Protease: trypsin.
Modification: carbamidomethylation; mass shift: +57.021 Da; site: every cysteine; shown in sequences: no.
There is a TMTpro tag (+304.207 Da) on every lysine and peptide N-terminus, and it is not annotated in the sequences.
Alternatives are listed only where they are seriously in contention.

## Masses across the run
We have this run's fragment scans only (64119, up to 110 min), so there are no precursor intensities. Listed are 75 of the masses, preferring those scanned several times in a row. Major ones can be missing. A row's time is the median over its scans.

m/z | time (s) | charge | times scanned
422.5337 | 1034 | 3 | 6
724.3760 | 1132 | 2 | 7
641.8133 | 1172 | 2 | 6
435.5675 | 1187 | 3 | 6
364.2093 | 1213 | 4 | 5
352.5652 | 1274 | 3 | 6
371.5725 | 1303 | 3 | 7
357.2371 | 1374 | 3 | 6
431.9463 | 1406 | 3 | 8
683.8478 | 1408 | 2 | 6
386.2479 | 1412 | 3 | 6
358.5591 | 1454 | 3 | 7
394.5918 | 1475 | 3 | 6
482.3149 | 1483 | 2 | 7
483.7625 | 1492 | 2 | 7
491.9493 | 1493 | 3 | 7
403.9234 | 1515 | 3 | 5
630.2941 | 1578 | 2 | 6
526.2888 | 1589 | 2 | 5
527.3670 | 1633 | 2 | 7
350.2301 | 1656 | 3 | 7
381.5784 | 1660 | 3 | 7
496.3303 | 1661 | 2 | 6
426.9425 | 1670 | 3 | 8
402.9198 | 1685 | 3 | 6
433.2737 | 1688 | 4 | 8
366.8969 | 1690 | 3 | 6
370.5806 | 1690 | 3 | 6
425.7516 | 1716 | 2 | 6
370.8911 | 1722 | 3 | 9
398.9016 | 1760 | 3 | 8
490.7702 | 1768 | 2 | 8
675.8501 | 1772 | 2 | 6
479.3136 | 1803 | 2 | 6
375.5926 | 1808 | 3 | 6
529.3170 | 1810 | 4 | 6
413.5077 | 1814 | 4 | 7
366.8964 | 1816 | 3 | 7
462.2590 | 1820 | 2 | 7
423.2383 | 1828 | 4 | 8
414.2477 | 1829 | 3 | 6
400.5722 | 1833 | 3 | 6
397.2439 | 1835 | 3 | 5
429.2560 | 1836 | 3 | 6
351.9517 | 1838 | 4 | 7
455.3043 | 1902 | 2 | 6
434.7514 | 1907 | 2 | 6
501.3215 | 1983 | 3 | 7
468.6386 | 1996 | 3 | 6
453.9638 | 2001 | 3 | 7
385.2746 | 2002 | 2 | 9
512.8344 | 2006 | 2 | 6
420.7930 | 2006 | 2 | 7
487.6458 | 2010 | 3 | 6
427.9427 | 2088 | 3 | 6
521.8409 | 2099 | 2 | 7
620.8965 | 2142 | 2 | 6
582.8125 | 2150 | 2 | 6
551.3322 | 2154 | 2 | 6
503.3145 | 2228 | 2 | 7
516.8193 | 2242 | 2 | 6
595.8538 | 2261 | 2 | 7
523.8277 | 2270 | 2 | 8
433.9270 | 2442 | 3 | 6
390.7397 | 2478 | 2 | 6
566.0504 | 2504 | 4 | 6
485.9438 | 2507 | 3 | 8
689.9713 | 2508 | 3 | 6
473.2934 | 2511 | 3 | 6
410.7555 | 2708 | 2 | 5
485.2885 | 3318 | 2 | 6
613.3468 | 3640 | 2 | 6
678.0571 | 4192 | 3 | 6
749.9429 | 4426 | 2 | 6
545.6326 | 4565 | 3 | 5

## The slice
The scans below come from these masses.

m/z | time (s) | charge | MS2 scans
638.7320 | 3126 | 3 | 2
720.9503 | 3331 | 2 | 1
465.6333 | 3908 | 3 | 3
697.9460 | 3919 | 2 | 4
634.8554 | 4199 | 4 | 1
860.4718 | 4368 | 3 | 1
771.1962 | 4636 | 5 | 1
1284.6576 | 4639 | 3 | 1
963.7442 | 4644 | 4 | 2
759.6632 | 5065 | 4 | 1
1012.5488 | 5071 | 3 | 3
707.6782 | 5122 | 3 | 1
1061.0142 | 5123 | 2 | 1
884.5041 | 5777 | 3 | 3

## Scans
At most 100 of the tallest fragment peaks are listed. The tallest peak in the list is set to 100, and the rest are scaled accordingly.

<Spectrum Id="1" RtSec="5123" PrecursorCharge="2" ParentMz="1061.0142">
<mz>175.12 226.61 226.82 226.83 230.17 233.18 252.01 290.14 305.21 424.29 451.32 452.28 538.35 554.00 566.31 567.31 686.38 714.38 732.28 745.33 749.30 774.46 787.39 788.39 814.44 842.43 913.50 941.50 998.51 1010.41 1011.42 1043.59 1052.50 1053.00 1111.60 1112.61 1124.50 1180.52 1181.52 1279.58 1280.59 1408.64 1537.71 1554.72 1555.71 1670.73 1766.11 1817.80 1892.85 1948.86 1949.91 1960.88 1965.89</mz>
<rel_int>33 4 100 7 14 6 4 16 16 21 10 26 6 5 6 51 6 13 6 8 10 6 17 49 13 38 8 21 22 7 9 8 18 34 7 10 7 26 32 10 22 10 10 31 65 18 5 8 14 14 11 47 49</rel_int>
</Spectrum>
Ions assigned:
y_1 175.12
y_2 290.14
cleaved tag 305.21
a_1 424.29
b_1 452.28
b_2 567.31
a_3 686.38
b_3 714.38
y_6-NH3 732.28
y_6 749.30
a_4 814.44
b_4 842.43
a_5 913.50
b_5 941.50
b_6 998.51
y_8 1010.41
y_8 iso1 1011.42
p-NH3++ 1052.50
p-NH3++ iso1 1053.00
b_7 1111.60
b_7 iso1 1112.61
y_10 1180.52
y_10 iso1 1181.52
y_11 1279.58
y_13 1554.72
Putative peptide: FDFQVGLFNNSEEDR
Estimated confidence: 99%

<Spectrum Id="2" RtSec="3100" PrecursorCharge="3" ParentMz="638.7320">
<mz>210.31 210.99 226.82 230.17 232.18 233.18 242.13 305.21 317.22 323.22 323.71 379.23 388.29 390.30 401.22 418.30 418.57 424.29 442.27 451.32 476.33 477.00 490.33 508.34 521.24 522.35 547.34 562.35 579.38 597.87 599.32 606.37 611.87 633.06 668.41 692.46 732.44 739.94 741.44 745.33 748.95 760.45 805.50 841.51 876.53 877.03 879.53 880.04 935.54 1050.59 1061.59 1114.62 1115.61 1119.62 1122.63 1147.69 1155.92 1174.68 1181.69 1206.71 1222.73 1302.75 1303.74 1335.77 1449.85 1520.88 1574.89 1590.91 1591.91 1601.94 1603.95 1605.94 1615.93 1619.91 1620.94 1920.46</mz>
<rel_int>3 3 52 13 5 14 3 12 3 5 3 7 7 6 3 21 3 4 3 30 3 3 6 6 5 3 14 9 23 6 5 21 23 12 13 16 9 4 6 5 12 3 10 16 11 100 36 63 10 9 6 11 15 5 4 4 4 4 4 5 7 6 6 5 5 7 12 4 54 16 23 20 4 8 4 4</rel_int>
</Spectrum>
Ions assigned:
cleaved tag 305.21
a_1 390.30
b_1 418.30
y_1 451.32
b_3++ 490.33
b_2 547.34
y_2-NH3 562.35
y_2 579.38
b_5++ 611.87
p-NH3+++ 633.06
b_6++ 668.41
y_3 692.46
b_7++ 732.44
y_7-H2O++ 739.94
y_7++ 748.95
y_5 935.54
b_5 1222.73
Putative peptide: IEKNEIQK
Estimated confidence: 99%

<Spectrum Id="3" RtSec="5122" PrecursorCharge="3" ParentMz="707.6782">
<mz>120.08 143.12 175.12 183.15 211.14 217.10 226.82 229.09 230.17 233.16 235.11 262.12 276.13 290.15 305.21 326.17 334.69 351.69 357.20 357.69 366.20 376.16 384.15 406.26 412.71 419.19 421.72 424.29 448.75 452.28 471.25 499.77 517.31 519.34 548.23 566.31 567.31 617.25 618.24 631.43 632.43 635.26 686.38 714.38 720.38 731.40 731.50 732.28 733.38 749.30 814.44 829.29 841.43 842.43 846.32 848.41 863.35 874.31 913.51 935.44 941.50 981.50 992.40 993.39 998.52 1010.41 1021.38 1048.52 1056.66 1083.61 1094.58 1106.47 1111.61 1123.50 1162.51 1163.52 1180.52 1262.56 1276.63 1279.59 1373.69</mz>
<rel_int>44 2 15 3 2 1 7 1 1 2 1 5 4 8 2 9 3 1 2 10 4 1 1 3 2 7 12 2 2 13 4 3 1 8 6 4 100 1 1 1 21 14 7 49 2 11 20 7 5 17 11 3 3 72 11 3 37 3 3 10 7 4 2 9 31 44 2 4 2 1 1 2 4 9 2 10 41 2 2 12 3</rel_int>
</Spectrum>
Same neutral mass as scan 1, at another charge and at about the same time. Recurring here: scan 1's b_6, b_7, y_1, y_2, y_6, y_8, y_10 and y_11.
Ions assigned:
Imm-F 120.08
y_1 175.12
int(NN) 229.09
int(FN) 262.12
int(FQ) 276.13
y_2 290.15
cleaved tag 305.21
int(FNN) 376.16
y_3 419.19
a_1 424.29
b_1 452.28
y_4 548.23
b_2 567.31
y_5-H2O 617.25
y_5-NH3 618.24
y_5 635.26
a_3 686.38
b_3 714.38
y_6-NH3 732.28
y_6 749.30
a_4 814.44
b_4 842.43
y_7-NH3 846.32
y_7 863.35
a_5 913.51
b_5 941.50
b_6-NH3 981.50
y_8-H2O 992.40
y_8-NH3 993.39
b_6 998.52
y_8 1010.41
a_7 1083.61
b_7-NH3 1094.58
y_9-NH3 1106.47
b_7 1111.61
y_9 1123.50
y_10-H2O 1162.51
y_10 1180.52
y_11-NH3 1262.56
y_11 1279.59
Putative peptide: FDFQVGLFNNSEEDR
Estimated confidence: 99%

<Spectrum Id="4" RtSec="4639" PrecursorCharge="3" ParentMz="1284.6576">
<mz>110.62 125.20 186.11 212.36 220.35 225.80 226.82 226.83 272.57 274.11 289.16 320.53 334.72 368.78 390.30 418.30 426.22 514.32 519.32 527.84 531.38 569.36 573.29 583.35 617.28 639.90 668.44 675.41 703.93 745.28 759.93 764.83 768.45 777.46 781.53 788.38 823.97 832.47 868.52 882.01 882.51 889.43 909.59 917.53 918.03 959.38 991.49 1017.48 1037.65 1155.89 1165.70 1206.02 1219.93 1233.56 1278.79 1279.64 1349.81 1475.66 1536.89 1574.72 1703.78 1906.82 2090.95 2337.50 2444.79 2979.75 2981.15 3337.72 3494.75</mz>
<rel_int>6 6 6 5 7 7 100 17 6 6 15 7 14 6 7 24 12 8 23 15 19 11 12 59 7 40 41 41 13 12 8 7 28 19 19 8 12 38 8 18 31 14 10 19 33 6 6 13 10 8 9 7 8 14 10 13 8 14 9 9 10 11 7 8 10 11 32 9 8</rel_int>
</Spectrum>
Ions assigned:
y_2 289.16
b_3++ 334.72
a_1 390.30
b_1 418.30
y_3 426.22
b_6++ 519.32
b_2 531.38
y_4 573.29
b_7++ 583.35
y_10++ 617.28
b_8++ 639.90
b_3 668.44
b_9++ 675.41
b_10++ 703.93
b_11-NH3++ 759.93
b_11++ 768.45
b_4 781.53
y_6 788.38
b_12-NH3++ 823.97
b_12++ 832.47
b_13++ 882.01
b_13++ iso1 882.51
y_7 889.43
b_5 909.59
b_14++ 917.53
b_14++ iso1 918.03
y_8 1017.48
b_6 1037.65
b_7 1165.70
y_10 1233.56
b_8 1278.79
b_9 1349.81
y_12 1475.66
y_13 1574.72
y_14 1703.78
Putative peptide: ILHIQQQLAGEQVALSDEVNQSEQTTNFHNR
Estimated confidence: 99%

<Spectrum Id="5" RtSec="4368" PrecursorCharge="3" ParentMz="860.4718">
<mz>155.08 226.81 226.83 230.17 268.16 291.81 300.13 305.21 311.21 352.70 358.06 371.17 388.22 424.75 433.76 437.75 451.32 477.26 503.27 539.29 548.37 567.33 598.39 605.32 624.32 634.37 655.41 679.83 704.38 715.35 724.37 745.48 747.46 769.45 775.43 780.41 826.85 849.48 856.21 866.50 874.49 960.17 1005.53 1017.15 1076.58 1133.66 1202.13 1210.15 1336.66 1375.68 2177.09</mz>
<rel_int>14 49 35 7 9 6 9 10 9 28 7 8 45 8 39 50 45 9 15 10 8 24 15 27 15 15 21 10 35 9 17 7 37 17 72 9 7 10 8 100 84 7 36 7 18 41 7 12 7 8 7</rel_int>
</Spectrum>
Ions assigned:
int(PG) 155.08
int(PGL) 268.16
int(NGQ) 300.13
cleaved tag 305.21
int(ANGQ) 371.17
y_5++ 433.76
y_1 451.32
b_2 477.26
y_8++ 567.33
y_2 598.39
b_3 605.32
y_3 655.41
b_4 704.38
y_4 769.45
b_5 775.43
y_5-NH3 849.48
y_5 866.50
b_6 874.49
b_7 1005.53
b_8 1076.58
y_8 1133.66
b_11 1375.68
Putative peptide: GDQVAVMANGQAPGLPNGFK
Estimated confidence: 99%

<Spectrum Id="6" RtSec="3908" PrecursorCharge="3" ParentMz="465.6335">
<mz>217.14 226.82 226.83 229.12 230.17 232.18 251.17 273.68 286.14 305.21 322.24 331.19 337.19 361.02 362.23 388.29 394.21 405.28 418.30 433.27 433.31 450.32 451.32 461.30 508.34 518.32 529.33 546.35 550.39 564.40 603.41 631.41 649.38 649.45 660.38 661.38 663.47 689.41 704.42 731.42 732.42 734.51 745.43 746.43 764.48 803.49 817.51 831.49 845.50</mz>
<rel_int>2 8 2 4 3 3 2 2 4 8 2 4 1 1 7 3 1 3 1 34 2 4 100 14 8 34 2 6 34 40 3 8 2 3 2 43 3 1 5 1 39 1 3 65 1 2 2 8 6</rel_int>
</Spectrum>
Ions assigned:
int(ID) 229.12
int(DAV) 286.14
cleaved tag 305.21
a_1 405.28
b_1 433.27
y_1-H2O 433.31
y_1 451.32
b_2-NH3 529.33
b_2 546.35
y_2 564.40
b_3 661.38
y_3 663.47
a_4 704.42
b_4 732.42
y_4 734.51
a_5 803.49
b_5 831.49
Putative peptide: QIDAVLK
Estimated confidence: 99%

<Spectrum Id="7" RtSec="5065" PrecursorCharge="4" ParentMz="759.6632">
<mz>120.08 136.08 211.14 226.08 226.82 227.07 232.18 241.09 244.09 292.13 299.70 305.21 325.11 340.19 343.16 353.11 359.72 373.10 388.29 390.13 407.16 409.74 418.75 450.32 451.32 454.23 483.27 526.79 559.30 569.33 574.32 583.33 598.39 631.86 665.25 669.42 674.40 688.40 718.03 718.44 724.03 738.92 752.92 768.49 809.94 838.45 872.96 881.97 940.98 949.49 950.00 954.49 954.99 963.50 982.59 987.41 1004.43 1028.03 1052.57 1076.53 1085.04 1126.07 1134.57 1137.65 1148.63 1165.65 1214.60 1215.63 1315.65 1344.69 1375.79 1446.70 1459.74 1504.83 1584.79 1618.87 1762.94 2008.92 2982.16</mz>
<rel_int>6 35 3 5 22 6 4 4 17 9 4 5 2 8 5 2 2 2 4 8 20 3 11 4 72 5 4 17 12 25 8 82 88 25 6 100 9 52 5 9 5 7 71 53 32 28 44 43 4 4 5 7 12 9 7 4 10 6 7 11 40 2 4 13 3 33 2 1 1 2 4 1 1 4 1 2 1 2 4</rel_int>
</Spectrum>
Ions assigned:
Imm-F 120.08
Imm-Y 136.08
int(LP) 211.14
int(EN-H2O) 226.08
int(EN) 244.09
int(YQ) 292.13
y_2++ 299.70
cleaved tag 305.21
int(PLE) 340.19
int(QDV) 343.16
int(YQD) 407.16
b_4-H2O++ 409.74
b_4++ 418.75
y_1 451.32
int(PLEN) 454.23
b_5++ 483.27
b_6++ 526.79
b_7-H2O++ 574.32
b_7++ 583.33
y_2 598.39
b_8++ 631.86
y_3 669.42
b_9++ 688.40
b_10++ 752.92
y_4 768.49
b_11++ 809.94
b_12++ 838.45
b_13-H2O++ 872.96
b_13++ 881.97
b_14-H2O++ 954.49
b_14-NH3++ 954.99
b_14++ 963.50
y_6 982.59
b_6 1052.57
b_16-NH3++ 1076.53
b_16++ 1085.04
b_17-NH3++ 1126.07
b_17++ 1134.57
a_7 1137.65
b_7-NH3 1148.63
b_7 1165.65
b_9 1375.79
b_10 1504.83
b_11 1618.87
b_13 1762.94
Putative peptide: RFLDESLPLENGSYQDVVAFK
Estimated confidence: 99%

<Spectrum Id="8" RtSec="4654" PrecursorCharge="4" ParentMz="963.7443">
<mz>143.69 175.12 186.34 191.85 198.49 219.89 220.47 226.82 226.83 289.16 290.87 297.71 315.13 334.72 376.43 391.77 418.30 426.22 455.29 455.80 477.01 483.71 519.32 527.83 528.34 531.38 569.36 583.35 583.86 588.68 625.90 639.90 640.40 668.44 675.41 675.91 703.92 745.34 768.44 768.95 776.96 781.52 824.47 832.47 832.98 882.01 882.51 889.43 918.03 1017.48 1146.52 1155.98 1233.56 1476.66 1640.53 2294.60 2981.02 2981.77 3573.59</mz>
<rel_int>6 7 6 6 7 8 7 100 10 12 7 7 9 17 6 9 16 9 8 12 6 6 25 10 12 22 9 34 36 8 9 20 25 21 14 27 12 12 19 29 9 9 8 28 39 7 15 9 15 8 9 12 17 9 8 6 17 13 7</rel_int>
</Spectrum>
Same neutral mass as scan 4, at another charge and at about the same time. Shared peaks include that scan's b_11++, b_12++, b_13++, y_2, y_3, y_7, y_8 and y_10.
Ions assigned:
y_1 175.12
y_2 289.16
int(GEQ) 315.13
b_3++ 334.72
b_1 418.30
y_3 426.22
b_5++ 455.29
b_6++ 519.32
b_2 531.38
b_7++ 583.35
b_7++ iso1 583.86
b_8++ 639.90
b_8++ iso1 640.40
b_3 668.44
b_9++ 675.41
b_10++ 703.92
b_11++ 768.44
b_11++ iso1 768.95
b_4 781.52
b_12++ 832.47
b_12++ iso1 832.98
b_13++ 882.01
y_7 889.43
y_8 1017.48
y_9 1146.52
y_10 1233.56
Putative peptide: ILHIQQQLAGEQVALSDEVNQSEQTTNFHNR
Estimated confidence: 99%

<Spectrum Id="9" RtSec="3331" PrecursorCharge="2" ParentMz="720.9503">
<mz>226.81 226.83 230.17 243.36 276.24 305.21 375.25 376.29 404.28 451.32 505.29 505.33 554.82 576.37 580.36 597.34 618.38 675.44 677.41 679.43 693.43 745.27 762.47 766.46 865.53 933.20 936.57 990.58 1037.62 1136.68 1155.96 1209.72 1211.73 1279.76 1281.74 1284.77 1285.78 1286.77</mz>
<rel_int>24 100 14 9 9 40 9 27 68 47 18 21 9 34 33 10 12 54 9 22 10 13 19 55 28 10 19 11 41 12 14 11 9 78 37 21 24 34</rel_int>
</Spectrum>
Ions assigned:
cleaved tag 305.21
a_1 376.29
b_1 404.28
y_1 451.32
b_2 505.33
b_3 576.37
y_2 580.36
b_4 675.44
y_3 679.43
b_5 762.47
y_4 766.46
y_5 865.53
y_6 936.57
b_7 990.58
y_7 1037.62
Putative peptide: VTAVSVEK
Estimated confidence: 99%

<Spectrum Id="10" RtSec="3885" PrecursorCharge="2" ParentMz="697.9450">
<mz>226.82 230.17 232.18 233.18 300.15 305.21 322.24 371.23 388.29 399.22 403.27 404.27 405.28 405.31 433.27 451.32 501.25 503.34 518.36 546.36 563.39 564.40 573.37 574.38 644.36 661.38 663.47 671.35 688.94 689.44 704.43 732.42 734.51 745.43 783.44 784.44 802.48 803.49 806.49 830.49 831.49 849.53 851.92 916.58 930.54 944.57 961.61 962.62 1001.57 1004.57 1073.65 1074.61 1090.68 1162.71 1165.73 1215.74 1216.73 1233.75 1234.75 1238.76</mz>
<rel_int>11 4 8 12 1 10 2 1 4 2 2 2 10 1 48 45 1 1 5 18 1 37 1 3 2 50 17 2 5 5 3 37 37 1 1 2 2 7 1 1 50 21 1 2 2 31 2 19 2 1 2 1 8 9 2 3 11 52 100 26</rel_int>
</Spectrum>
The same neutral mass as scan 6, in a different charge state and at about the same time. Recurring here: scan 6's b_2, b_3, b_4, b_5, y_1, y_2, y_3 and y_4.
Ions assigned:
int(IDA) 300.15
cleaved tag 305.21
int(IDAV) 399.22
a_1 405.28
b_1 433.27
y_1 451.32
a_2 518.36
b_2 546.36
y_2 564.40
b_3-NH3 644.36
b_3 661.38
y_3 663.47
p-H2O++ 688.94
p-H2O++ iso1 689.44
a_4 704.43
b_4 732.42
y_4 734.51
a_5 803.49
b_5 831.49
y_5 849.53
a_6 916.58
b_6 944.57
y_6 962.62
Putative peptide: QIDAVLK
Estimated confidence: 99%

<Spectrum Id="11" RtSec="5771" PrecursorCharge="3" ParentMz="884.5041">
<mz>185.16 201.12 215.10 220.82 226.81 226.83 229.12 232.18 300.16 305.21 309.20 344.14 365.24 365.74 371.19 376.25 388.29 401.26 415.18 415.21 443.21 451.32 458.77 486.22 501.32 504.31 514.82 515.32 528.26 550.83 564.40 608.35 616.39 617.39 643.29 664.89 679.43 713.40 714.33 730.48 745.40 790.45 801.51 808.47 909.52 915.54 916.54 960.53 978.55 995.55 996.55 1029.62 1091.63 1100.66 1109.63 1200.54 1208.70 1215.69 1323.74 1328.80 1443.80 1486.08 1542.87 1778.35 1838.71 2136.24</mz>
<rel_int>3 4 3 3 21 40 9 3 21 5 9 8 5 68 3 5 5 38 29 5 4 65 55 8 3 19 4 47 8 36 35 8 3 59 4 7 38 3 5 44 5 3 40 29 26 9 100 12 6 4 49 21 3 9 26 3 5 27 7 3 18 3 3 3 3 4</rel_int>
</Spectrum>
Ions assigned:
int(LS) 201.12
int(DV) 215.10
int(DL) 229.12
int(LAD) 300.16
cleaved tag 305.21
int(DLD) 344.14
int(ADLA) 371.19
b_1 376.25
int(DLAD) 415.18
int(DLDV) 443.21
y_1 451.32
b_2 504.31
y_2 564.40
b_3 617.39
y_3 679.43
b_4 730.48
y_4-H2O 790.45
b_5 801.51
y_4 808.47
y_5 909.52
b_6 916.54
y_6-H2O 978.55
y_6 996.55
b_7 1029.62
y_7-H2O 1091.63
b_8 1100.66
y_7 1109.63
y_8 1208.70
b_9 1215.69
y_9 1323.74
b_11 1443.80
b_12 1542.87
Putative peptide: AQLLADLADLDVLSTEDLK
Estimated confidence: 99%

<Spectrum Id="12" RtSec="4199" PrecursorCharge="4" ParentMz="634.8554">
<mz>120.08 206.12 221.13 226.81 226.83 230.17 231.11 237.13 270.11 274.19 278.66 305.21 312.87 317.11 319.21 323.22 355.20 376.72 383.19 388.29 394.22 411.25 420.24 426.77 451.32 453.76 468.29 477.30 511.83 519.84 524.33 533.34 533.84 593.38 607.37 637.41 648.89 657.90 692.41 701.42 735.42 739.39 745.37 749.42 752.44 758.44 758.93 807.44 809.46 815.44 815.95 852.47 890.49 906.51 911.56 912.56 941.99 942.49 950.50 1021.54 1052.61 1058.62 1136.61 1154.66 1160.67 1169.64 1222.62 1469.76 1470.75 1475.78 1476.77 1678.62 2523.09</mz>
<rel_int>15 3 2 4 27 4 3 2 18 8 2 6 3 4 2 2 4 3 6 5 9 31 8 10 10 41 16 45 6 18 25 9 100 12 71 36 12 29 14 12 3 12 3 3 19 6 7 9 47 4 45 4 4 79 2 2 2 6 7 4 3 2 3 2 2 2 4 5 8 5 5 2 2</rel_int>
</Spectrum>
Ions assigned:
Imm-F 120.08
y_3++ 206.12
int(HV) 237.13
int(DPG) 270.11
y_2 274.19
cleaved tag 305.21
int(SND) 317.11
y_5++ 319.21
y_6++ 376.72
int(PGDL) 383.19
y_3-NH3 394.22
y_3 411.25
b_1 420.24
b_2++ 426.77
y_8++ 453.76
b_3-H2O++ 468.29
b_3++ 477.30
y_4 524.33
b_4++ 533.84
b_5++ 607.37
y_5 637.41
b_6-H2O++ 648.89
b_6++ 657.90
b_7-H2O++ 692.41
b_7++ 701.42
b_8-H2O++ 749.42
y_6 752.44
b_8++ 758.44
b_8++ iso1 758.93
b_9-NH3++ 807.44
y_7 809.46
b_9++ 815.95
y_8 906.51
b_12-NH3++ 941.99
b_12++ 950.50
y_9 1021.54
y_11 1222.62
Putative peptide: DKTLFTSNDPGDLIHVR
Estimated confidence: 99%

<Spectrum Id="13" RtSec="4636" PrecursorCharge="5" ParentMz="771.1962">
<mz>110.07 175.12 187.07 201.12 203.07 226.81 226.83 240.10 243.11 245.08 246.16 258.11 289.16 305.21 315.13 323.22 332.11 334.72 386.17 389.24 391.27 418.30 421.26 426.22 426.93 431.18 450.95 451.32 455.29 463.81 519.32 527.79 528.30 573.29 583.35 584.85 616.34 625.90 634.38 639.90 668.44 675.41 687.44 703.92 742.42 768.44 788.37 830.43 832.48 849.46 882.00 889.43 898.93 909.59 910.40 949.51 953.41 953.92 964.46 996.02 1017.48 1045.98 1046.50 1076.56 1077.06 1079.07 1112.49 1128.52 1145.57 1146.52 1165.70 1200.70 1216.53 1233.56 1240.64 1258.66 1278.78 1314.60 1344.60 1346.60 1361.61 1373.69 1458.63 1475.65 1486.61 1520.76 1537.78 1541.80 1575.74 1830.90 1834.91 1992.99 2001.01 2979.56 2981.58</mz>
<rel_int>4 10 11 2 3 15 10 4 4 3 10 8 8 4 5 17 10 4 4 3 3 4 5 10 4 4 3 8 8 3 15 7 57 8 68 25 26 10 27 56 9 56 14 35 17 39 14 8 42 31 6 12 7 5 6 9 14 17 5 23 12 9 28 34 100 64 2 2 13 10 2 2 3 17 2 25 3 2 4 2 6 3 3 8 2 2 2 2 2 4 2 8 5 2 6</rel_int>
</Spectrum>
Same neutral mass as scan 8, in a different charge state and at about the same time. Recurring here: scan 8's b_13++, y_1, y_2, y_3, y_7, y_8, y_9 and y_10.
Ions assigned:
Imm-H 110.07
y_1 175.12
int(GE) 187.07
int(LS) 201.12
int(SD) 203.07
int(EQ-H2O) 240.10
int(NQ) 243.11
int(DE) 245.08
int(EQ) 258.11
y_2 289.16
cleaved tag 305.21
int(GEQ) 315.13
int(SDE) 332.11
b_3++ 334.72
int(AGEQ) 386.17
b_4++ 391.27
b_1 418.30
y_3 426.22
int(SDEV) 431.18
b_5++ 455.29
b_6++ 519.32
y_4 573.29
b_7++ 583.35
b_8++ 639.90
b_3 668.44
b_9++ 675.41
b_10++ 703.92
b_11++ 768.44
y_6 788.37
b_12++ 832.48
b_13++ 882.00
y_7 889.43
b_5 909.59
y_16++ 953.41
y_16++ iso1 953.92
y_8 1017.48
y_9-H2O 1128.52
y_9 1146.52
b_7 1165.70
y_10-NH3 1216.53
y_10 1233.56
b_8 1278.78
y_11-NH3 1344.60
y_11 1361.61
y_12-NH3 1458.63
y_12 1475.65
b_30-NH3++ 1830.90
Putative peptide: ILHIQQQLAGEQVALSDEVNQSEQTTNFHNR
Estimated confidence: 99%

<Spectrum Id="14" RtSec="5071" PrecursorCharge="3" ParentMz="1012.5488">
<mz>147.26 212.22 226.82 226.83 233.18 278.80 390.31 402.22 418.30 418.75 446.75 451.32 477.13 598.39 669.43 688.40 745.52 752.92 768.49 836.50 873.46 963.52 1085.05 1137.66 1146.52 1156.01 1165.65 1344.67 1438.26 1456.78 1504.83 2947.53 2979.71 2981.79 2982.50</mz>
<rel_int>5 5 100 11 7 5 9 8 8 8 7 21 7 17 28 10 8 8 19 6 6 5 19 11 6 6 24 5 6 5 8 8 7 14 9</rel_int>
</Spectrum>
The same neutral mass as scan 7, at another charge and at about the same time. The peaks in common include scan 7's b_9++, b_10, b_10++, b_16++, y_1, y_2, y_3 and y_4.
Ions assigned:
b_4++ 418.75
y_1 451.32
y_2 598.39
y_3 669.43
b_9++ 688.40
b_10++ 752.92
y_4 768.49
b_4 836.50
b_13-NH3++ 873.46
b_16++ 1085.05
a_7 1137.66
b_7 1165.65
b_10 1504.83
Putative peptide: RFLDESLPLENGSYQDVVAFK
Estimated confidence: 99%

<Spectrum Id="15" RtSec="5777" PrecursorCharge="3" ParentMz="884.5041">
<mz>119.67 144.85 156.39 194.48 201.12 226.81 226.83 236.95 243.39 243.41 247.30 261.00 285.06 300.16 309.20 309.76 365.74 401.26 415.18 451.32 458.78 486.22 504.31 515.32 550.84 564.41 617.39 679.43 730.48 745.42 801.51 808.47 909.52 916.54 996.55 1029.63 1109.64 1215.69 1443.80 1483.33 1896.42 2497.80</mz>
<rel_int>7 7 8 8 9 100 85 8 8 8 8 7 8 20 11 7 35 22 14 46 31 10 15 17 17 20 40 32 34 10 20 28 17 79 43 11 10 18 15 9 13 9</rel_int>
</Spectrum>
The same precursor as scan 11 and at about the same time. Recurring here: scan 11's b_11, y_1, y_2, y_3, y_4, y_5, y_6 and y_7.
Ions assigned:
int(LS) 201.12
int(LAD) 300.16
int(DLAD) 415.18
y_1 451.32
b_2 504.31
y_2 564.41
b_3 617.39
y_3 679.43
b_4 730.48
b_5 801.51
y_4 808.47
y_5 909.52
b_6 916.54
y_6 996.55
b_7 1029.63
y_7 1109.64
b_9 1215.69
b_11 1443.80
Putative peptide: AQLLADLADLDVLSTEDLK
Estimated confidence: 99%

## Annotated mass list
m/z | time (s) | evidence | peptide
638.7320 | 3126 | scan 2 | IEKNEIQK
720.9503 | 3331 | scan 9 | VTAVSVEK
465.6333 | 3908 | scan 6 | QIDAVLK
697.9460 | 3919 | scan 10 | QIDAVLK
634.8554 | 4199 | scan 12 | DKTLFTSNDPGDLIHVR
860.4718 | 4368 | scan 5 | GDQVAVMANGQAPGLPNGFK
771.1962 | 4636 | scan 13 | ILHIQQQLAGEQVALSDEVNQSEQTTNFHNR
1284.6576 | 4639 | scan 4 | ILHIQQQLAGEQVALSDEVNQSEQTTNFHNR
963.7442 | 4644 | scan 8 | ILHIQQQLAGEQVALSDEVNQSEQTTNFHNR
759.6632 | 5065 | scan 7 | RFLDESLPLENGSYQDVVAFK
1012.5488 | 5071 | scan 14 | RFLDESLPLENGSYQDVVAFK
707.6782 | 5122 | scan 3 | FDFQVGLFNNSEEDR
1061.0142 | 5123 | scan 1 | FDFQVGLFNNSEEDR
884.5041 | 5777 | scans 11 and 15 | AQLLADLADLDVLSTEDLK